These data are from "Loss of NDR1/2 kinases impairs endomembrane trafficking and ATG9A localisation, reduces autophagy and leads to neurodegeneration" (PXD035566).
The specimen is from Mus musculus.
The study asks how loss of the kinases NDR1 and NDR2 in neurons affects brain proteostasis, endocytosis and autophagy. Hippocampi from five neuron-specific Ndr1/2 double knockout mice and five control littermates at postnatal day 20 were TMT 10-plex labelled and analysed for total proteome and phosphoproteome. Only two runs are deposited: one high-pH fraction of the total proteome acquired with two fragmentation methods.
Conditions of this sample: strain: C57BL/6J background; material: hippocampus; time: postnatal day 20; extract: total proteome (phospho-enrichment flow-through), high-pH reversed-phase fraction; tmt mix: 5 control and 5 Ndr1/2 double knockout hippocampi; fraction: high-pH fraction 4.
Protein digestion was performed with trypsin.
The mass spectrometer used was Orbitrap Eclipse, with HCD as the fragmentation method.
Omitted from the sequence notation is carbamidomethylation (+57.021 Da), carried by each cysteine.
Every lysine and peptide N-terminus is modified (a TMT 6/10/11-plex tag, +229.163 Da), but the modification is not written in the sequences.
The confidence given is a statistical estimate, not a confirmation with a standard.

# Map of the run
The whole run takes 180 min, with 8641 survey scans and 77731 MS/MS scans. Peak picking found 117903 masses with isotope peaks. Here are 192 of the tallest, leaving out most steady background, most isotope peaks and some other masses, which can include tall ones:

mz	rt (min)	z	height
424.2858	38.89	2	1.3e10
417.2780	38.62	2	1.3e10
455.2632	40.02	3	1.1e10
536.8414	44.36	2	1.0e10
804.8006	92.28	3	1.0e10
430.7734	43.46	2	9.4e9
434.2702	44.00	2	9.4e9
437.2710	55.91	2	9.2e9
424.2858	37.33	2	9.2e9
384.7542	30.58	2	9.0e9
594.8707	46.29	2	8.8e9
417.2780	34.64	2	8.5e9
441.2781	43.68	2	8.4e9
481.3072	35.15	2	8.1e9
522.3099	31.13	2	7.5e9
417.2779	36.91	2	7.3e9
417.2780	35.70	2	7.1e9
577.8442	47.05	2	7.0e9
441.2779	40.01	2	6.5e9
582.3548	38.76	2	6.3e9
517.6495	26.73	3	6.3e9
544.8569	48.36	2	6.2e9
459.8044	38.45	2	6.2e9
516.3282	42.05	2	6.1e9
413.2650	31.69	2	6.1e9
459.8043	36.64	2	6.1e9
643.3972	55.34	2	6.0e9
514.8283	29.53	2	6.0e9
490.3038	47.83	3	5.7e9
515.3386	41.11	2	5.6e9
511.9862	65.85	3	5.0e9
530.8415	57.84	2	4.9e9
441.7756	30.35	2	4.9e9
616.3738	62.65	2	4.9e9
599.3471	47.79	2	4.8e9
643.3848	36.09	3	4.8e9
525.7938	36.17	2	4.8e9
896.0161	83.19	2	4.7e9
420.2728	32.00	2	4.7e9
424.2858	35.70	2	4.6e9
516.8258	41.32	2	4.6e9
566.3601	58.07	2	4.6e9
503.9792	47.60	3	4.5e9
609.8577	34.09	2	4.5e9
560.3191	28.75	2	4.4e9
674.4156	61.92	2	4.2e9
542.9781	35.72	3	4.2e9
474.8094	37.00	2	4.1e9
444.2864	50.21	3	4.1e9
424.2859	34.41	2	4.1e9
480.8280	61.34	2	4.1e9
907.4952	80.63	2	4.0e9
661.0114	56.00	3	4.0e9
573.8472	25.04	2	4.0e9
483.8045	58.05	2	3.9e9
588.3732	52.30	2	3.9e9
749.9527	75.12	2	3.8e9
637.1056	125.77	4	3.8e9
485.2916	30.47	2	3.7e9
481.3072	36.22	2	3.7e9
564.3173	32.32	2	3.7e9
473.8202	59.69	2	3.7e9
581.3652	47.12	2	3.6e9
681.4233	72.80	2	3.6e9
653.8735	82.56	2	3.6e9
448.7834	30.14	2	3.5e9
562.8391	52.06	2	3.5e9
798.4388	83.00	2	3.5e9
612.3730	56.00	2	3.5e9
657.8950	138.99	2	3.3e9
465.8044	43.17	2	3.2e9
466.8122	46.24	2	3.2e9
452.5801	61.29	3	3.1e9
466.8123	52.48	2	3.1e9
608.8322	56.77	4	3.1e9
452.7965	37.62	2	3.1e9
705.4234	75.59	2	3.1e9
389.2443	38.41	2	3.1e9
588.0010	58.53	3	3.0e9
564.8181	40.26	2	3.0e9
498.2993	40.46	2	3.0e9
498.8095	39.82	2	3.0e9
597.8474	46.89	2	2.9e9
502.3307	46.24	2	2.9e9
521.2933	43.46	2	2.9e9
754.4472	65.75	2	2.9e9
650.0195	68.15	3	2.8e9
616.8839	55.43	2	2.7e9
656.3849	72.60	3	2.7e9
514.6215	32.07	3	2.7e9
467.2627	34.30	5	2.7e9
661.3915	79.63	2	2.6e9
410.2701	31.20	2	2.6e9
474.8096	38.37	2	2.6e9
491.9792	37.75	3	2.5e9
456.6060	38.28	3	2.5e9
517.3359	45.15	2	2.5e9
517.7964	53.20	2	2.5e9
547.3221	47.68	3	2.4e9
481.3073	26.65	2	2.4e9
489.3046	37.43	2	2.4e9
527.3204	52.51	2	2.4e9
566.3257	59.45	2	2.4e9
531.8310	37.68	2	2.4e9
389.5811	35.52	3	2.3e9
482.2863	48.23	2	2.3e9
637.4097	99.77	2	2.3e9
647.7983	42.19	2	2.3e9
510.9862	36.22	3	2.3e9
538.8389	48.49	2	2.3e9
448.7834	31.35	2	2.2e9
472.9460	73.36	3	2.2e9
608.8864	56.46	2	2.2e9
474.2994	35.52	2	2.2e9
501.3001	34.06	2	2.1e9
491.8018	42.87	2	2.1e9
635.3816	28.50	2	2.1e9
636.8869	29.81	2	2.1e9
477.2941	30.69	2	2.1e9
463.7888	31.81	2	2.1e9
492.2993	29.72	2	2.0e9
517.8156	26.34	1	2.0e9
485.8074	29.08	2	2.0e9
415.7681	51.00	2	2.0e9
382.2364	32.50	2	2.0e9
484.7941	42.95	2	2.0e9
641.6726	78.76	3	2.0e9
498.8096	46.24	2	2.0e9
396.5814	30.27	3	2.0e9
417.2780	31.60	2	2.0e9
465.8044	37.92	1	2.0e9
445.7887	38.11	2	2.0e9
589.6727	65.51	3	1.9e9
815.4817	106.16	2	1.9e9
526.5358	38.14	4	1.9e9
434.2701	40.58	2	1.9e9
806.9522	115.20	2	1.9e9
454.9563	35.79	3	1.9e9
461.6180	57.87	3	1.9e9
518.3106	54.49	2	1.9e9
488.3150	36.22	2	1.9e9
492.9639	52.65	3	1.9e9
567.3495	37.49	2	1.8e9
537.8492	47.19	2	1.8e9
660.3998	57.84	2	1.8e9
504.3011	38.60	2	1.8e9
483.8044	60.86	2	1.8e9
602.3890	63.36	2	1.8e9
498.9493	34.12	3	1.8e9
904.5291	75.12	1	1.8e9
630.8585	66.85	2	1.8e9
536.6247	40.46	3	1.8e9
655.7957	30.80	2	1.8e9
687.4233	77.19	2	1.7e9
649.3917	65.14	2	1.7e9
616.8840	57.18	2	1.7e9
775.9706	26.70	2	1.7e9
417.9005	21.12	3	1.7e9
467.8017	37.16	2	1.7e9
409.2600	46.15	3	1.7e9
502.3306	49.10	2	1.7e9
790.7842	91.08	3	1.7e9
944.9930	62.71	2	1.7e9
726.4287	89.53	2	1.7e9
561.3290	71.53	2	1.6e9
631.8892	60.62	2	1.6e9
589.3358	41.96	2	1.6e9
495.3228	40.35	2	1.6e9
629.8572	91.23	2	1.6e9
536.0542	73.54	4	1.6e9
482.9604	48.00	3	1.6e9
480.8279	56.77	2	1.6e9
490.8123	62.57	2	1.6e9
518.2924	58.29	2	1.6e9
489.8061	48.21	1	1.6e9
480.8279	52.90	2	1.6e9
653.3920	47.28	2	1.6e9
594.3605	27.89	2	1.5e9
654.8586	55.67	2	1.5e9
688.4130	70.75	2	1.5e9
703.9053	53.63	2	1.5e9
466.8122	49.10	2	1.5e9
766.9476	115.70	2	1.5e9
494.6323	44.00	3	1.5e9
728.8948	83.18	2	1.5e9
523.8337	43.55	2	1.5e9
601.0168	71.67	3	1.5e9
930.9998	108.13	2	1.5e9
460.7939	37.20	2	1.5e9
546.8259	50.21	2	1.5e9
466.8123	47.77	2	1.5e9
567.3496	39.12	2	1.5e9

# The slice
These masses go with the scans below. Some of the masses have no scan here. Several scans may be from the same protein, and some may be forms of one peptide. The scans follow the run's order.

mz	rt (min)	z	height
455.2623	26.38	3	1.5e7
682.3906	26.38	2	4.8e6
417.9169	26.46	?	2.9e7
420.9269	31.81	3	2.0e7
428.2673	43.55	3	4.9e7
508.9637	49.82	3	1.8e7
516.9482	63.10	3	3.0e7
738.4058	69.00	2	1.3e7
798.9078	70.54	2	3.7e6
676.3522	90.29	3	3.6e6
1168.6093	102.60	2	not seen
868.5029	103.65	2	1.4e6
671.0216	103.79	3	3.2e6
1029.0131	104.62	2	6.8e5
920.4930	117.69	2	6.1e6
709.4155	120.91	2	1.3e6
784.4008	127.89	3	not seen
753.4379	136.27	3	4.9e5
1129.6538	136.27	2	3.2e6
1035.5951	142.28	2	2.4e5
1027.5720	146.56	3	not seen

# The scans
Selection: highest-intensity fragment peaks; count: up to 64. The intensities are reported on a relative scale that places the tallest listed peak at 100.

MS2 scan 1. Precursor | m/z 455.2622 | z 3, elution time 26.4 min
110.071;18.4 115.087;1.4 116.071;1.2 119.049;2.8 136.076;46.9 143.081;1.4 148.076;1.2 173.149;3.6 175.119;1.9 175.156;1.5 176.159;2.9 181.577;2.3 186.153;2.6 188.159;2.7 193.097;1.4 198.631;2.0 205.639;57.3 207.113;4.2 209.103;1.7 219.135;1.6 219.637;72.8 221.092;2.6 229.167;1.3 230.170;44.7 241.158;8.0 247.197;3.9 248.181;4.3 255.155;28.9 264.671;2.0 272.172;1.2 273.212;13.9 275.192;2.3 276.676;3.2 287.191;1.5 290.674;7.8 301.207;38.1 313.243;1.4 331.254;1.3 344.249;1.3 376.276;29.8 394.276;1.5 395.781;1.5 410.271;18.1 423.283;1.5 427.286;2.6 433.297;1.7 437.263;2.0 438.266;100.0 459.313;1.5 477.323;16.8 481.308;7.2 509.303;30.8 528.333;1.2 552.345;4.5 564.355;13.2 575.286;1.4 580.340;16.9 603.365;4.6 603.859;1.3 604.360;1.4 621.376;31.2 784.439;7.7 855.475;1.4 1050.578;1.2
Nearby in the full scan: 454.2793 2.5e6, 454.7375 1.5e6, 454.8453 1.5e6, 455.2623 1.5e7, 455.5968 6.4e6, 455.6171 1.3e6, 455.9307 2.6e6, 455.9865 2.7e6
Fragment ions:
* 110.071 = Imm-H
* 115.087 = internal-AA-CO
* 136.076 = Imm-Y
* 143.081 = internal-AA
* 193.097 = internal-YG-CO
* 209.103 = internal-HA
* 219.637 = b2++
* 221.092 = internal-YG
* 230.170 = whole tag
* 255.155 = b3++
* 273.212 = a1
* 290.674 = b4++
* 301.207 = b1
* 376.276 = y1
* 410.271 = a2
* 438.266 = b2
* 459.313 = y2-H2O
* 477.323 = y2
* 481.308 = a3
* 509.303 = b3
* 552.345 = a4
* 564.355 = y3
* 580.340 = b4
* 603.365 = y4-H2O
* 621.376 = y4
* 784.439 = y5
* 855.475 = y6
Candidate peptides:
* AHAAYGSTK | 99%

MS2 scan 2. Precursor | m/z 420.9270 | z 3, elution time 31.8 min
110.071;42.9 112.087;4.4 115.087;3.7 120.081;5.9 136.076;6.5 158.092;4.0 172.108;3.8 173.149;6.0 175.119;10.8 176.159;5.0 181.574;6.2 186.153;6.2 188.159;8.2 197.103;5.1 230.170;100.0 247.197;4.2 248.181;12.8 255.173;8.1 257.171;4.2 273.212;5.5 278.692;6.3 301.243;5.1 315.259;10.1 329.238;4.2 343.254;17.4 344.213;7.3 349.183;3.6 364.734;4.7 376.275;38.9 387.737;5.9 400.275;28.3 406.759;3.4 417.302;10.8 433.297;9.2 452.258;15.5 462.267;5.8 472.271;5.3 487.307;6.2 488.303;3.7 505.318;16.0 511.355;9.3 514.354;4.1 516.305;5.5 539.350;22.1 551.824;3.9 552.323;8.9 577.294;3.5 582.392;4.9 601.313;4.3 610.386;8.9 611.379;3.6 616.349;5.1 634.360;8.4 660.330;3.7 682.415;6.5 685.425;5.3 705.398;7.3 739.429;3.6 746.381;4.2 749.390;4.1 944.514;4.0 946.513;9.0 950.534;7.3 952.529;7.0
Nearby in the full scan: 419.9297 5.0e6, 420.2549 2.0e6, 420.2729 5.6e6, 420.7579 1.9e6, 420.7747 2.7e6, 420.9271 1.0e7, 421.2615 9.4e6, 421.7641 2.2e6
Fragment ions:
* 112.087 = Imm-R-NH3
* 230.170 = whole tag
* 278.692 = b3++
* 315.259 = a1
* 343.254 = b1
* 376.275 = y1
* 400.275 = b2
* 487.307 = y2-H2O
* 505.318 = y2
* 539.350 = b3-NH3
* 610.386 = b4-NH3
* 616.349 = y3-H2O
* 634.360 = y3
* 705.398 = y4
* 739.429 = b5-NH3
Candidate peptides:
* LGRAEEK | 99%

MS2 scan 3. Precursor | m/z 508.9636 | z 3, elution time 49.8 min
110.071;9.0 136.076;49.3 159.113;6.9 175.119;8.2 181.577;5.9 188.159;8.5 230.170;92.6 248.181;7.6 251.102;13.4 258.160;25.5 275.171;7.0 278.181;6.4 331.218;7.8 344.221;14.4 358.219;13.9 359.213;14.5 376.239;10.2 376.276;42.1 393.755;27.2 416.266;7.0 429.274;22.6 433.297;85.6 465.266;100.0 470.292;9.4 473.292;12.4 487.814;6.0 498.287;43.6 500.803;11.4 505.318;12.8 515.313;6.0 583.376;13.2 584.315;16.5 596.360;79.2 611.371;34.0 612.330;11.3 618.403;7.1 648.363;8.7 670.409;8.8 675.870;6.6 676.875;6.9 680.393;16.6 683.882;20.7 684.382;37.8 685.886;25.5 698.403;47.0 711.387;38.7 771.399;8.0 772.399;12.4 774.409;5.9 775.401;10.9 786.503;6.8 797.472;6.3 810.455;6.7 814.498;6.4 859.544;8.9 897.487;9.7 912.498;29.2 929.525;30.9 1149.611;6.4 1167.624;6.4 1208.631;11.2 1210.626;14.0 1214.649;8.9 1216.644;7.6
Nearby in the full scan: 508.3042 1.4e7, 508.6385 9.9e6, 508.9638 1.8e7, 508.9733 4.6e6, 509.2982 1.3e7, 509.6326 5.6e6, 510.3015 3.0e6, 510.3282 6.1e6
Fragment ions: no ion series assigned
Candidate peptides: no confident match

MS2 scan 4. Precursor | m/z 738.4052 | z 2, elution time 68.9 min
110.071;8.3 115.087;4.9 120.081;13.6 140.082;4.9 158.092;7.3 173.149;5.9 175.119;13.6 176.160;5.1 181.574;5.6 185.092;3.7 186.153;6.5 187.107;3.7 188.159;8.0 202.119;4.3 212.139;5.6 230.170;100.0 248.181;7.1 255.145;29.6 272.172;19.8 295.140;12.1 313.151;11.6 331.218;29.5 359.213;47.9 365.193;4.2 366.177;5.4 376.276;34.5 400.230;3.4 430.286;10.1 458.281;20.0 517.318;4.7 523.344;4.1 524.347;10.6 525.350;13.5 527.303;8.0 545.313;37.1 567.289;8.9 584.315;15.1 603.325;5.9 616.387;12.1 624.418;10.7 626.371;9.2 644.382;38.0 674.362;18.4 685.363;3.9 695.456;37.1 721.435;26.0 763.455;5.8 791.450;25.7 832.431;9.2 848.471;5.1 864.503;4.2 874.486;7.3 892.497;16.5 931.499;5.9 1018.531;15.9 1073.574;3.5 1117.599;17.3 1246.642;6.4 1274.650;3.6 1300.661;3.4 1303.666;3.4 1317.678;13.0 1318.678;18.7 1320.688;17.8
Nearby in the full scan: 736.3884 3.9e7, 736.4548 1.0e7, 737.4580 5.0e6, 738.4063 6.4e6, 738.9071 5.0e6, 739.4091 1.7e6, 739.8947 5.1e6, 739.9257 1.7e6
Fragment ions:
* 120.081 = Imm-F
* 158.092 = y1-NH3
* 175.119 = y1
* 185.092 = internal-PS
* 187.107 = internal-VS
* 230.170 = whole tag
* 255.145 = y2-NH3
* 272.172 = y2
* 295.140 = internal-PSQ-H2O
* 313.151 = internal-PSQ
* 331.218 = a1
* 359.213 = b1
* 400.230 = y3
* 430.286 = a2
* 458.281 = b2
* 517.318 = a3
* 527.303 = b3-H2O
* 545.313 = b3
* 567.289 = y5-NH3
* 584.315 = y5
* 616.387 = a4
* 626.371 = b4-H2O
* 644.382 = b4
* 685.363 = y6
* 763.455 = a5
* 791.450 = b5
* 832.431 = y7
* 864.503 = a6
* 874.486 = b6-H2O
* 892.497 = b6
* 931.499 = y8
* 1018.531 = y9
* 1117.599 = y10
Candidate peptides:
* EVSVFTPSQPR | 99%

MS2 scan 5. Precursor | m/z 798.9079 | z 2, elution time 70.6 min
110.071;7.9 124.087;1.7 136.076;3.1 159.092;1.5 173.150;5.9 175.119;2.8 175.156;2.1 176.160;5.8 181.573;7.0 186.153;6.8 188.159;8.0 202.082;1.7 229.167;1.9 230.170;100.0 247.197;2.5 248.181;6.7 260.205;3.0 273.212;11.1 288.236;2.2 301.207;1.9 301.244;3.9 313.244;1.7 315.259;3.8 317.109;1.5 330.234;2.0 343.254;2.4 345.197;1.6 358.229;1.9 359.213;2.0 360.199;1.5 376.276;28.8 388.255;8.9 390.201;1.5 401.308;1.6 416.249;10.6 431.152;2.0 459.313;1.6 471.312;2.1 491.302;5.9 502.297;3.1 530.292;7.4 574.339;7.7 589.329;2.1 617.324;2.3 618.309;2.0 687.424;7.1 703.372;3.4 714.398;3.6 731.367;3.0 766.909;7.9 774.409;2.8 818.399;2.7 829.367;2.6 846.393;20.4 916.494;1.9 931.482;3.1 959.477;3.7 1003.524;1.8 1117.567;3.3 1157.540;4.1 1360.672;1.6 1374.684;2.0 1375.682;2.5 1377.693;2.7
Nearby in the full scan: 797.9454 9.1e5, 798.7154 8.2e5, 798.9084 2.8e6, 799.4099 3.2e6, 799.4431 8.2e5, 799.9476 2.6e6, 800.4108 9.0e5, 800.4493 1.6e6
Fragment ions:
* 159.092 = Imm-W
* 230.170 = whole tag
* 317.109 = internal-SND
* 376.276 = y1
* 388.255 = a1
* 416.249 = b1
* 431.152 = internal-NSND
* 491.302 = y2
* 502.297 = a2
* 530.292 = b2
* 574.339 = y3-CH4SO
* 589.329 = a3
* 617.324 = b3
* 687.424 = y4-CH4SO
* 703.372 = a4
* 731.367 = b4
* 766.909 = precursor-CH4SO++
* 818.399 = a5
* 829.367 = b5-NH3
* 846.393 = b5
* 916.494 = y6-CH4SO
* 931.482 = a6
* 959.477 = b6
* 1003.524 = y7-CH4SO
* 1117.567 = y8-CH4SO
* 1157.540 = b8-CH4SO
Candidate peptides:
* WNSNDLM(+15.99)DK | 99%

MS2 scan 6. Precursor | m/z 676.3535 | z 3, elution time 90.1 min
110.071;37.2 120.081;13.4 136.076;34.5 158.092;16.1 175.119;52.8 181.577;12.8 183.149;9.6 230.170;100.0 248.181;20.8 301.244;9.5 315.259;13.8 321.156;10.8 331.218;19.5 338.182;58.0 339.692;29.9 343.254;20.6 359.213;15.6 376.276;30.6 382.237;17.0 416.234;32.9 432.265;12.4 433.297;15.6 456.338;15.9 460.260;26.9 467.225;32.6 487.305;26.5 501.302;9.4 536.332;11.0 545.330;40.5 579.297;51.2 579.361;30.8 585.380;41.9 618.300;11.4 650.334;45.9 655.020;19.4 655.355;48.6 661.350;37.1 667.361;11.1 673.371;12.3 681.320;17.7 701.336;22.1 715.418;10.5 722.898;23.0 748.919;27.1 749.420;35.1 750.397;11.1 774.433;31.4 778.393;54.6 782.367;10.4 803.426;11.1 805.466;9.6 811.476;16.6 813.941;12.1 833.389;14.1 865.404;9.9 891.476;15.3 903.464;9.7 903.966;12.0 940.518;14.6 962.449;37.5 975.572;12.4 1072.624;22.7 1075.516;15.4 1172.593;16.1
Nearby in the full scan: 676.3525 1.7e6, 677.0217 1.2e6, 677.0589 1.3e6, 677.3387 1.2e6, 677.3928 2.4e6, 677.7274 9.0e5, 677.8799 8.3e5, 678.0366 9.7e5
Fragment ions:
* 136.076 = Imm-Y
* 158.092 = y1-NH3
* 175.119 = y1
* 230.170 = whole tag
* 321.156 = y2-NH3
* 331.218 = a1
* 338.182 = y2
* 339.692 = b3++
* 359.213 = b1
* 467.225 = y3
* 501.302 = b6++
* 655.020 = precursor-CH4SO+++
* 661.350 = b3-NH3
* 681.320 = y5
* 774.433 = b4-NH3
* 782.367 = y6
* 865.404 = y7-CH4SO
* 1172.593 = y10-CH4SO
Candidate peptides:
* EYRIPLPM(+15.99)TVDEYR | 99%

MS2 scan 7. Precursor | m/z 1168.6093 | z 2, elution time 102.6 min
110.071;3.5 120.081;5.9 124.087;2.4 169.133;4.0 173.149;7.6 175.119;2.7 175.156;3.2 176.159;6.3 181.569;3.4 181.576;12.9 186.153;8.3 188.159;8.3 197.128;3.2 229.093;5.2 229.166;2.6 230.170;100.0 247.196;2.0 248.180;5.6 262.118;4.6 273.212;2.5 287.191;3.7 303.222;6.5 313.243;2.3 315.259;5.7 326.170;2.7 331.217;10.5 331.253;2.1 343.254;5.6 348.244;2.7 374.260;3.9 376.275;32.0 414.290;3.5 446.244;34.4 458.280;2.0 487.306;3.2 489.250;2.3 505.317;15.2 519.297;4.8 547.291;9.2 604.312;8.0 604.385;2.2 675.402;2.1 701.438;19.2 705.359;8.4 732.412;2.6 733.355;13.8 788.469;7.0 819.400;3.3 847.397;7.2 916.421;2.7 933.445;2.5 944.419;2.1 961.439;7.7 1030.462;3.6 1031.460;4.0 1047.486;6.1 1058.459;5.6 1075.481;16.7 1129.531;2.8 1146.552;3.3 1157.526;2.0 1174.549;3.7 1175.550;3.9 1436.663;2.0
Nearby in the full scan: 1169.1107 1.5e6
Fragment ions:
* 120.081 = Imm-F
* 169.133 = internal-PV-CO
* 197.128 = internal-PV
* 229.093 = internal-NN
* 230.170 = whole tag
* 262.118 = internal-FN
* 303.222 = a1
* 326.170 = internal-PVE
* 331.217 = b1
* 376.275 = y1
* 446.244 = b2
* 487.306 = y2-H2O
* 505.317 = y2
* 519.297 = a3
* 547.291 = b3
* 604.312 = b4
* 604.385 = y3
* 701.438 = y4
* 705.359 = a5
* 733.355 = b5
* 788.469 = y5
* 819.400 = a6
* 847.397 = b6
* 933.445 = a7
* 944.419 = b7-NH3
* 961.439 = b7
* 1047.486 = a8
* 1058.459 = b8-NH3
* 1075.481 = b8
* 1146.552 = a9
* 1157.526 = b9-NH3
* 1174.549 = b9
* 1175.550 = b9 isotope
Candidate peptides:
* TDTGENNNVFNLSPVEK | 99%

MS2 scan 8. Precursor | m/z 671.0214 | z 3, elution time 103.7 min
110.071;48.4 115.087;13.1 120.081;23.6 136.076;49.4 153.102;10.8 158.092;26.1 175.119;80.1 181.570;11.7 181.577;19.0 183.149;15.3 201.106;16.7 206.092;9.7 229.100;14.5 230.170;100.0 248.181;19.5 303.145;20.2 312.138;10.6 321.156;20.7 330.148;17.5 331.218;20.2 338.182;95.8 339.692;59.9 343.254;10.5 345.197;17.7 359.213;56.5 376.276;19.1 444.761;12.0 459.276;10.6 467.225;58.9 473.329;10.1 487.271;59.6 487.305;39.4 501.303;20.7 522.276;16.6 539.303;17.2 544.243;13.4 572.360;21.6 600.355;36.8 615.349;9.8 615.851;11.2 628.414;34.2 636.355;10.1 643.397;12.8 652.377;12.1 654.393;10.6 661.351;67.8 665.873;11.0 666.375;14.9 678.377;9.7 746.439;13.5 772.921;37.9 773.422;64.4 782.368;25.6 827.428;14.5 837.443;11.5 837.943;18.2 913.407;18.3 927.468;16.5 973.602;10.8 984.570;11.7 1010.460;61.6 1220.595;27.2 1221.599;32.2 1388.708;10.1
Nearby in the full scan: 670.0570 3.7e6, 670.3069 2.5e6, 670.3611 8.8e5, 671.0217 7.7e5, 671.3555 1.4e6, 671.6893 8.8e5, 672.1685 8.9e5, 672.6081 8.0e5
Compared with scan 6, this peptide measures about 16.00 Da lighter. Recurring here: that scan's b1, b3++, b6++, y1, y2, y3 and y6.
Fragment ions:
* 136.076 = Imm-Y
* 158.092 = y1-NH3
* 175.119 = y1
* 201.106 = internal-PM-CO
* 229.100 = internal-PM
* 230.170 = whole tag
* 312.138 = internal-PMT-H2O
* 321.156 = y2-NH3
* 330.148 = internal-PMT
* 331.218 = a1
* 338.182 = y2
* 339.692 = b3++
* 359.213 = b1
* 444.761 = b5++
* 467.225 = y3
* 501.303 = b6++
* 522.276 = b2
* 544.243 = internal-PMTVD
* 615.349 = b8++
* 615.851 = b8++ isotope
* 661.351 = b3-NH3
* 665.873 = b9++
* 666.375 = b9++ isotope
* 678.377 = b3
* 772.921 = b11++
* 773.422 = b11++ isotope
* 782.368 = y6
* 837.443 = b12++
* 837.943 = b12++ isotope
* 913.407 = y7
* 984.570 = b6-NH3
* 1010.460 = y8
* 1220.595 = y10
* 1221.599 = y10 isotope
Candidate peptides:
* EYRIPLPMTVDEYR | 99%

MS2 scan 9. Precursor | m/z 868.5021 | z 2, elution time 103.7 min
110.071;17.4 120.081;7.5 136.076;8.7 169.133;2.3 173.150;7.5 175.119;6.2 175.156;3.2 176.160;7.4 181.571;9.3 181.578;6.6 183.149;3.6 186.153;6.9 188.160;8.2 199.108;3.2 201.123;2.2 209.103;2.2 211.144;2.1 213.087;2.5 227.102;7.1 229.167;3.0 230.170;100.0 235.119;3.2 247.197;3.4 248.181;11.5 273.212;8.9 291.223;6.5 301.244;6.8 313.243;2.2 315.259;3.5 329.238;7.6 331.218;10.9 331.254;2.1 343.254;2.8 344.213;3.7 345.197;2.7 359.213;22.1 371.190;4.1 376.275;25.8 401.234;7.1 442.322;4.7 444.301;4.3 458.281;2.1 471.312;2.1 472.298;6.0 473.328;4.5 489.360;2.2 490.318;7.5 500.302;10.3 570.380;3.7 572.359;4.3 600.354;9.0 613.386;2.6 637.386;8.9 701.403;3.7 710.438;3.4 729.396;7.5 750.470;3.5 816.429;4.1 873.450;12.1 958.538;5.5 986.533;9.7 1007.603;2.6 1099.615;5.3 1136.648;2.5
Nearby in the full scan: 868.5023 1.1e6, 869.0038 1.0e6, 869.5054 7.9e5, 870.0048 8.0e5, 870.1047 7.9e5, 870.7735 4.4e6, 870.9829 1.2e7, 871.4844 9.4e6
Fragment ions:
* 120.081 = Imm-F
* 230.170 = whole tag
* 331.218 = a1
* 359.213 = b1
* 371.190 = internal-LQE
* 376.275 = y1
* 444.301 = a2
* 472.298 = b2
* 490.318 = y2
* 572.359 = a3
* 600.354 = b3
* 637.386 = y3
* 701.403 = a4
* 729.396 = b4
* 750.470 = y4
* 816.429 = b5
* 873.450 = b6
* 958.538 = a7
* 986.533 = b7
* 1007.603 = y7
* 1099.615 = b8
* 1136.648 = y8
Candidate peptides:
* ELQESGLIFNK | 99%

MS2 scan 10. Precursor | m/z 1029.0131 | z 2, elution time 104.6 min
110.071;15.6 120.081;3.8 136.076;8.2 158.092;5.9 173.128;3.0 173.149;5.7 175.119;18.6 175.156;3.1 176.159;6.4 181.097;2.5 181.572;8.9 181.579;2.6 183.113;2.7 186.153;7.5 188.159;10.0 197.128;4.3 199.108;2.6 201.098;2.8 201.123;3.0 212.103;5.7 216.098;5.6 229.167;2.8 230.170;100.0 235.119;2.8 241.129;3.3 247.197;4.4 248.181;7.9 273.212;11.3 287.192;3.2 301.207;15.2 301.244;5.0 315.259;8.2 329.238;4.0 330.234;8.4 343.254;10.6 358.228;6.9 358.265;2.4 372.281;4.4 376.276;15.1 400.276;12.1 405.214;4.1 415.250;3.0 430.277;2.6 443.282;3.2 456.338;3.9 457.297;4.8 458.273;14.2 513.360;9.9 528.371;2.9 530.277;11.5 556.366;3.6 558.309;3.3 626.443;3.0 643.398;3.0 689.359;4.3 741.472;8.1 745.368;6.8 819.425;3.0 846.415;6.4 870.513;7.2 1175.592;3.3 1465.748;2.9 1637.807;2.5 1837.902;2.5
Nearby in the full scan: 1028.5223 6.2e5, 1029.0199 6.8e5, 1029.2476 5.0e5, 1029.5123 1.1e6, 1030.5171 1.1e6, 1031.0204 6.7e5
Fragment ions:
* 120.081 = Imm-F
* 158.092 = y1-NH3
* 175.119 = y1
* 230.170 = whole tag
* 330.234 = a1
* 358.228 = b1
* 415.250 = b2
* 458.273 = y4-CH4SO
* 530.277 = b3
* 745.368 = b5
* 846.415 = b6
Candidate peptides:
* QGDTNTITNVFDTVM(+15.99)R | 90%

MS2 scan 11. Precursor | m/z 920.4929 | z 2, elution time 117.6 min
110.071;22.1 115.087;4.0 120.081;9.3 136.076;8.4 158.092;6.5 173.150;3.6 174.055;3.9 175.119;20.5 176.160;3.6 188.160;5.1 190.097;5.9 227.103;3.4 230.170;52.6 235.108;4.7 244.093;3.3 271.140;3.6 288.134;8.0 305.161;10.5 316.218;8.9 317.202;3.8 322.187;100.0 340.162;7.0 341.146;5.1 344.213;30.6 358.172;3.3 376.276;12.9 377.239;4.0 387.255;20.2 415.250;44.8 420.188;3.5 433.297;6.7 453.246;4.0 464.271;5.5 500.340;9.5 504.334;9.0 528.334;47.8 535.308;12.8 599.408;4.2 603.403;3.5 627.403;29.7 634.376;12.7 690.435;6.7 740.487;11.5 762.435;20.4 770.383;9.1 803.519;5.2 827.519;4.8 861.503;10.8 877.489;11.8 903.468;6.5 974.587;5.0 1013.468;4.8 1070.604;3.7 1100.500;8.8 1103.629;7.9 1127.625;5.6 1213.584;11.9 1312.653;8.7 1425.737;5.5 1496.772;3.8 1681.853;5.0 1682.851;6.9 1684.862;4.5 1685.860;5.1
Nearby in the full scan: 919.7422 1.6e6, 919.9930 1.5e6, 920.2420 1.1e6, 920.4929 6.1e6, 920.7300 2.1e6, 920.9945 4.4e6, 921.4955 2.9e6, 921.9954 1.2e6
Fragment ions:
* 120.081 = Imm-F
* 136.076 = Imm-Y
* 158.092 = y1-NH3
* 175.119 = y1
* 230.170 = whole tag
* 244.093 = internal-GGE
* 305.161 = y2-NH3
* 316.218 = a1
* 322.187 = y2
* 344.213 = b1
* 387.255 = a2
* 415.250 = b2
* 420.188 = y3-NH3
* 500.340 = a3
* 528.334 = b3
* 599.408 = a4
* 627.403 = b4
* 740.487 = b5
* 770.383 = y6
* 827.519 = b6
* 1013.468 = y9
* 1070.604 = b9
* 1100.500 = y10
* 1127.625 = b10
* 1213.584 = y11
* 1312.653 = y12
* 1425.737 = y13
* 1496.772 = y14
Candidate peptides:
* NALVLSGGEGYIDFR | 99%

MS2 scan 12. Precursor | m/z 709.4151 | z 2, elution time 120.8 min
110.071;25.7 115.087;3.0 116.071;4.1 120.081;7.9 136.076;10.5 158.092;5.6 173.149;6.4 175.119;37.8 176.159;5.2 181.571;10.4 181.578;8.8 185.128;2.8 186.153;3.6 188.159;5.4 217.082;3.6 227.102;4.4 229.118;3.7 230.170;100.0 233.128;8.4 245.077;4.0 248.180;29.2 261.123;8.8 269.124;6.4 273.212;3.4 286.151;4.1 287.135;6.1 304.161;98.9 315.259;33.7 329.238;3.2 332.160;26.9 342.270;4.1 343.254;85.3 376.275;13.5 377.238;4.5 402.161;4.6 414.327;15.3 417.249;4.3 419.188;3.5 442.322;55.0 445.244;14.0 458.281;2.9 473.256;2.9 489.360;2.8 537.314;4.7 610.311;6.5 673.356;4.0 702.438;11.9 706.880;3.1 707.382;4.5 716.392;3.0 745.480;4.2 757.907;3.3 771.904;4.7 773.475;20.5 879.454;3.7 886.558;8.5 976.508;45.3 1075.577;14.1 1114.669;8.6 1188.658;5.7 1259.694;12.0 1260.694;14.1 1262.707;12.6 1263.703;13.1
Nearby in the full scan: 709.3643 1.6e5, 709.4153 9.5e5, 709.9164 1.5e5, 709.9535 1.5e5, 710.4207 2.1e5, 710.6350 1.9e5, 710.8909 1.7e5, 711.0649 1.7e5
Fragment ions:
* 136.076 = Imm-Y
* 158.092 = y1-NH3
* 175.119 = y1
* 185.128 = internal-AL
* 217.082 = internal-DE-CO
* 229.118 = internal-LD
* 230.170 = whole tag
* 233.128 = internal-PY-CO
* 245.077 = internal-DE
* 261.123 = internal-PY
* 286.151 = y2-H2O
* 287.135 = y2-NH3
* 304.161 = y2
* 315.259 = a1
* 332.160 = internal-PYA
* 343.254 = b1
* 402.161 = y3-NH3
* 414.327 = a2
* 419.188 = y3
* 442.322 = b2
* 445.244 = internal-PYAL
* 673.356 = internal-PYALLD
* 702.438 = b4
* 716.392 = y6
* 745.480 = a5
* 773.475 = b5
* 879.454 = y7
* 886.558 = b6
* 976.508 = y8
* 1075.577 = y9
* 1114.669 = b8
Candidate peptides:
* LVPYALLDER | 99%

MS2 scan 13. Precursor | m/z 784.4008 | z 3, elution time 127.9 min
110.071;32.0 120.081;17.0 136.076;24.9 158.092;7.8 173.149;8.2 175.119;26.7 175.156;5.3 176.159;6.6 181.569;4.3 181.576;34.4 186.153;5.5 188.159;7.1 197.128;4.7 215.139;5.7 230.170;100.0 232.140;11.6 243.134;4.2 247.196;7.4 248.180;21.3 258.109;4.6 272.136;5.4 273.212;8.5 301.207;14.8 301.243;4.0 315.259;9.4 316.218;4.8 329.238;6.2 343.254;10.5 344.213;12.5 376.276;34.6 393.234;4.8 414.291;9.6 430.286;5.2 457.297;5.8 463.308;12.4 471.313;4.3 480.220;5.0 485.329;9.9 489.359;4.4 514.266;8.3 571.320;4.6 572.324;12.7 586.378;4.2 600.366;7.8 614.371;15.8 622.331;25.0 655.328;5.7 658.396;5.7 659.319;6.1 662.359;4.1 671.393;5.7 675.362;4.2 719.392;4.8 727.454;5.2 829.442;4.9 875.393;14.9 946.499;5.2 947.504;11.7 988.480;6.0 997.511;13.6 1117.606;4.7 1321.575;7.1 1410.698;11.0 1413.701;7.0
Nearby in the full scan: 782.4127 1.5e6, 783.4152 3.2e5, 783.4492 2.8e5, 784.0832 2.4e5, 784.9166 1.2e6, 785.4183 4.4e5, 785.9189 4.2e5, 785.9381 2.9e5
Fragment ions:
* 110.071 = Imm-H
* 120.081 = Imm-F
* 230.170 = whole tag
* 376.276 = y1
* 463.308 = y2
* 600.366 = y3
* 659.319 = b5
* 875.393 = b7
* 988.480 = b8
* 1321.575 = b11
Candidate peptides:
* GEAGDTDIMSDLFGIHSK | 90%
Likely co-fragmented peptide: NLDFLDLGYNR, 2+, precursor 784.92. Ions: y1 175.119, b2 457.297, b3 572.324, y5 622.331, b4 719.392, b6 947.504, y8 997.511, b8 1117.606

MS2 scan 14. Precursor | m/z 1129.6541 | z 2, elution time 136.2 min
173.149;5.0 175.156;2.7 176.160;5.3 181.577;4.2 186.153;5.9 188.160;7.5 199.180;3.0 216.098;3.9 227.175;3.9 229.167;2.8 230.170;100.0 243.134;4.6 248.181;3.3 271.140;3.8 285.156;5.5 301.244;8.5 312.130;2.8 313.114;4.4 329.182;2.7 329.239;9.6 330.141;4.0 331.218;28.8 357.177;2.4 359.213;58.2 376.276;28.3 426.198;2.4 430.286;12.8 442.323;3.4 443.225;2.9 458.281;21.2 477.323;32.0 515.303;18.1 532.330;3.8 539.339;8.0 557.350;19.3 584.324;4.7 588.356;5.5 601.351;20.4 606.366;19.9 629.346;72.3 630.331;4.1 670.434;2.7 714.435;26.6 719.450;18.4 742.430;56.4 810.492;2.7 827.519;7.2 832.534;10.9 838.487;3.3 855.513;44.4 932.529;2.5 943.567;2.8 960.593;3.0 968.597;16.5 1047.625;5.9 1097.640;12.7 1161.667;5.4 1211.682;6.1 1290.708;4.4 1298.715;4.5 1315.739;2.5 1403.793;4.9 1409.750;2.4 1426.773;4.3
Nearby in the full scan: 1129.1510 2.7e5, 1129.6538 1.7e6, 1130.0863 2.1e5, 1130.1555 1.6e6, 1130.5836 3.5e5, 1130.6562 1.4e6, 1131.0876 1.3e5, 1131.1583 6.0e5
Fragment ions:
* 199.180 = internal-LL-CO
* 216.098 = internal-SQ
* 227.175 = internal-LL
* 230.170 = whole tag
* 243.134 = internal-LE
* 271.140 = internal-VGN
* 285.156 = internal-GNL
* 312.130 = internal-NSQ-H2O
* 329.182 = internal-SQL
* 330.141 = internal-NSQ
* 331.218 = a1
* 357.177 = internal-LEN
* 359.213 = b1
* 376.276 = y1
* 430.286 = a2
* 443.225 = internal-NSQL
* 458.281 = b2
* 477.323 = y2
* 515.303 = b3
* 588.356 = y3-H2O
* 601.351 = a4
* 606.366 = y3
* 629.346 = b4
* 714.435 = a5
* 719.450 = y4
* 742.430 = b5
* 827.519 = a6
* 832.534 = y5
* 838.487 = b6-NH3
* 855.513 = b6
* 943.567 = y6-NH3
* 960.593 = y6
* 968.597 = b7
* 1047.625 = y7
* 1097.640 = b8
* 1161.667 = y8
* 1211.682 = b9
* 1290.708 = y9
* 1298.715 = b10
* 1403.793 = y10
* 1409.750 = b11-NH3
* 1426.773 = b11
Candidate peptides:
* EVGNLLLENSQLLETK | 99%

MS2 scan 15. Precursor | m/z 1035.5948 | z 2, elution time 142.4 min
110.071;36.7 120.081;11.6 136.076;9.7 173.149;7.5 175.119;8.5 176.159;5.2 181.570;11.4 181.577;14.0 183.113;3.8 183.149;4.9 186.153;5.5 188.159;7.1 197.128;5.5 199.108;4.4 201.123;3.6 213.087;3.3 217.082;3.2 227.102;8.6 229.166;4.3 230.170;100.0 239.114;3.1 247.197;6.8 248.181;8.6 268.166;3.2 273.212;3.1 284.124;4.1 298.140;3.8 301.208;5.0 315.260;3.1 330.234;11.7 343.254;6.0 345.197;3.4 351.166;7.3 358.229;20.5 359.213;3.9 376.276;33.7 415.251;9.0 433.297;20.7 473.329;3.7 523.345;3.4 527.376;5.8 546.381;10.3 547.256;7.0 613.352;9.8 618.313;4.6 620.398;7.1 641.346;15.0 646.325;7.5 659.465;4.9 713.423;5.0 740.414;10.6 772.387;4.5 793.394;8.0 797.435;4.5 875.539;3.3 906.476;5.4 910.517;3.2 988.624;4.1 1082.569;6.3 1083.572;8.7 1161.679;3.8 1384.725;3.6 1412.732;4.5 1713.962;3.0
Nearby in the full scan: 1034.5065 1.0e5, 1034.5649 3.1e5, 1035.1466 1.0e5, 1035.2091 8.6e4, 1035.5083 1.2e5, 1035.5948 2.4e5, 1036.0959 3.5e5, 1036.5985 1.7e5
Fragment ions:
* 230.170 = whole tag
* 284.124 = internal-GPE
* 330.234 = a1
* 358.229 = b1
* 376.276 = y1
* 415.251 = b2
* 433.297 = y2
* 546.381 = y3
* 613.352 = a4
* 641.346 = b4
* 659.465 = y4
* 740.414 = b5
* 797.435 = b6
* 875.539 = y6
* 910.517 = b7
* 988.624 = y7
* 1082.569 = b9
Candidate peptides:
* QGPEVGLGDLSEIIGK | 99%

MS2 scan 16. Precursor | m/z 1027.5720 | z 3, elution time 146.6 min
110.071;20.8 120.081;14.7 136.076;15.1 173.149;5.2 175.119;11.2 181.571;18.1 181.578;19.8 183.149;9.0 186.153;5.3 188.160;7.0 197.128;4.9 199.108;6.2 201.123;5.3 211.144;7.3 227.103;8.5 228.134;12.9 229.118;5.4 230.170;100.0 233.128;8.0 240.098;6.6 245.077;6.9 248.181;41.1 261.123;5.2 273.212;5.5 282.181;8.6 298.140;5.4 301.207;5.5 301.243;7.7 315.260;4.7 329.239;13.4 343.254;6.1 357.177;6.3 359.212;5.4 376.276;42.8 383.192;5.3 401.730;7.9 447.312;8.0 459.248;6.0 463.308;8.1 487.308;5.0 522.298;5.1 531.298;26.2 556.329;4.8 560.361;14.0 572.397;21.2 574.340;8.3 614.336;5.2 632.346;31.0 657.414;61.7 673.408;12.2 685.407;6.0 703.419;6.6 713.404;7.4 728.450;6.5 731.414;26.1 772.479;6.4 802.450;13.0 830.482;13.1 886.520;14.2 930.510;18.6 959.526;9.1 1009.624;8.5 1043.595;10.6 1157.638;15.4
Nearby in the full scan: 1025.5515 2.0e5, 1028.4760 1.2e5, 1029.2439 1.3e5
Fragment ions:
* 230.170 = whole tag
* 282.181 = internal-PLA
* 301.243 = a1
* 329.239 = b1
* 357.177 = internal-VEQ
* 376.276 = y1
* 463.308 = y2
* 487.308 = b3
* 556.329 = b4-H2O
* 560.361 = y3
* 574.340 = b4
* 657.414 = y4
* 673.408 = b5
* 728.450 = y5
* 802.450 = b6
* 930.510 = b7
* 1009.624 = y8
* 1043.595 = b8
* 1157.638 = b9
Candidate peptides:
* VASSVEQLNIIEDEVSQPLAAPPSK at M+1 | 99%

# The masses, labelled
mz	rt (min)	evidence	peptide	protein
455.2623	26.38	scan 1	AHAAYGSTK	Pitpnm2
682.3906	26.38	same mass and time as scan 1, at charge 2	AHAAYGSTK	Pitpnm2
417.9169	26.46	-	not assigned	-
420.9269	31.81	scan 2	LGRAEEK	Stxbp6
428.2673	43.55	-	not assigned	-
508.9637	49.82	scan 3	not assigned	-
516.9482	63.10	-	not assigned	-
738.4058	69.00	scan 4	EVSVFTPSQPR	Pitpnm2
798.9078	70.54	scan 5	WNSNDLM(+15.99)DK	Pitpnm2
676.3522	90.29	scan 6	EYRIPLPM(+15.99)TVDEYR	Pitpnm2
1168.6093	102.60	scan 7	TDTGENNNVFNLSPVEK	Pitpnm2
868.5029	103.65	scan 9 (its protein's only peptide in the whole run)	ELQESGLIFNK	Surf6 (rests on one peptide)
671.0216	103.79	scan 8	EYRIPLPMTVDEYR	Pitpnm2
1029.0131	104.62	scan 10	QGDTNTITNVFDTVM(+15.99)R	Pitpnm2
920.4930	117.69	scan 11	NALVLSGGEGYIDFR	Mapk8ip3
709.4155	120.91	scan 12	LVPYALLDER	Ryr3
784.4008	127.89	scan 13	GEAGDTDIMSDLFGIHSK	Ryr3
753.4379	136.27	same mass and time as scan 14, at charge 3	EVGNLLLENSQLLETK	Mapk8ip3
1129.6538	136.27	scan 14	EVGNLLLENSQLLETK	Mapk8ip3
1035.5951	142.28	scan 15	QGPEVGLGDLSEIIGK	Ryr3
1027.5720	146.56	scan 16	VASSVEQLNIIEDEVSQPLAAPPSK at M+1	Pitpnm2

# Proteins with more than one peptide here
- Scans 1, 4, 5, 6, 7, 8, 10 and 16: 7 peptides of Membrane-associated phosphatidylinositol transfer protein 2 (Pitpnm2, Q6ZPQ6). These scans cover residues 5-18, 117-133, 363-371, 394-418, 443-458, 962-972 and 1190-1198 of its 1335 residues.
- Scans 11 and 14: 2 peptides of C-Jun-amino-terminal kinase-interacting protein 3 (Mapk8ip3, Q9ESN9). These scans cover residues 420-435 and 1282-1296 of its 1337 residues.
- Scans 12, 13 and 15: 3 peptides of Ryanodine receptor 3 (Ryr3, A2AGL3). These scans cover residues 1019-1028, 4263-4280 and 4287-4302 of its 4863 residues.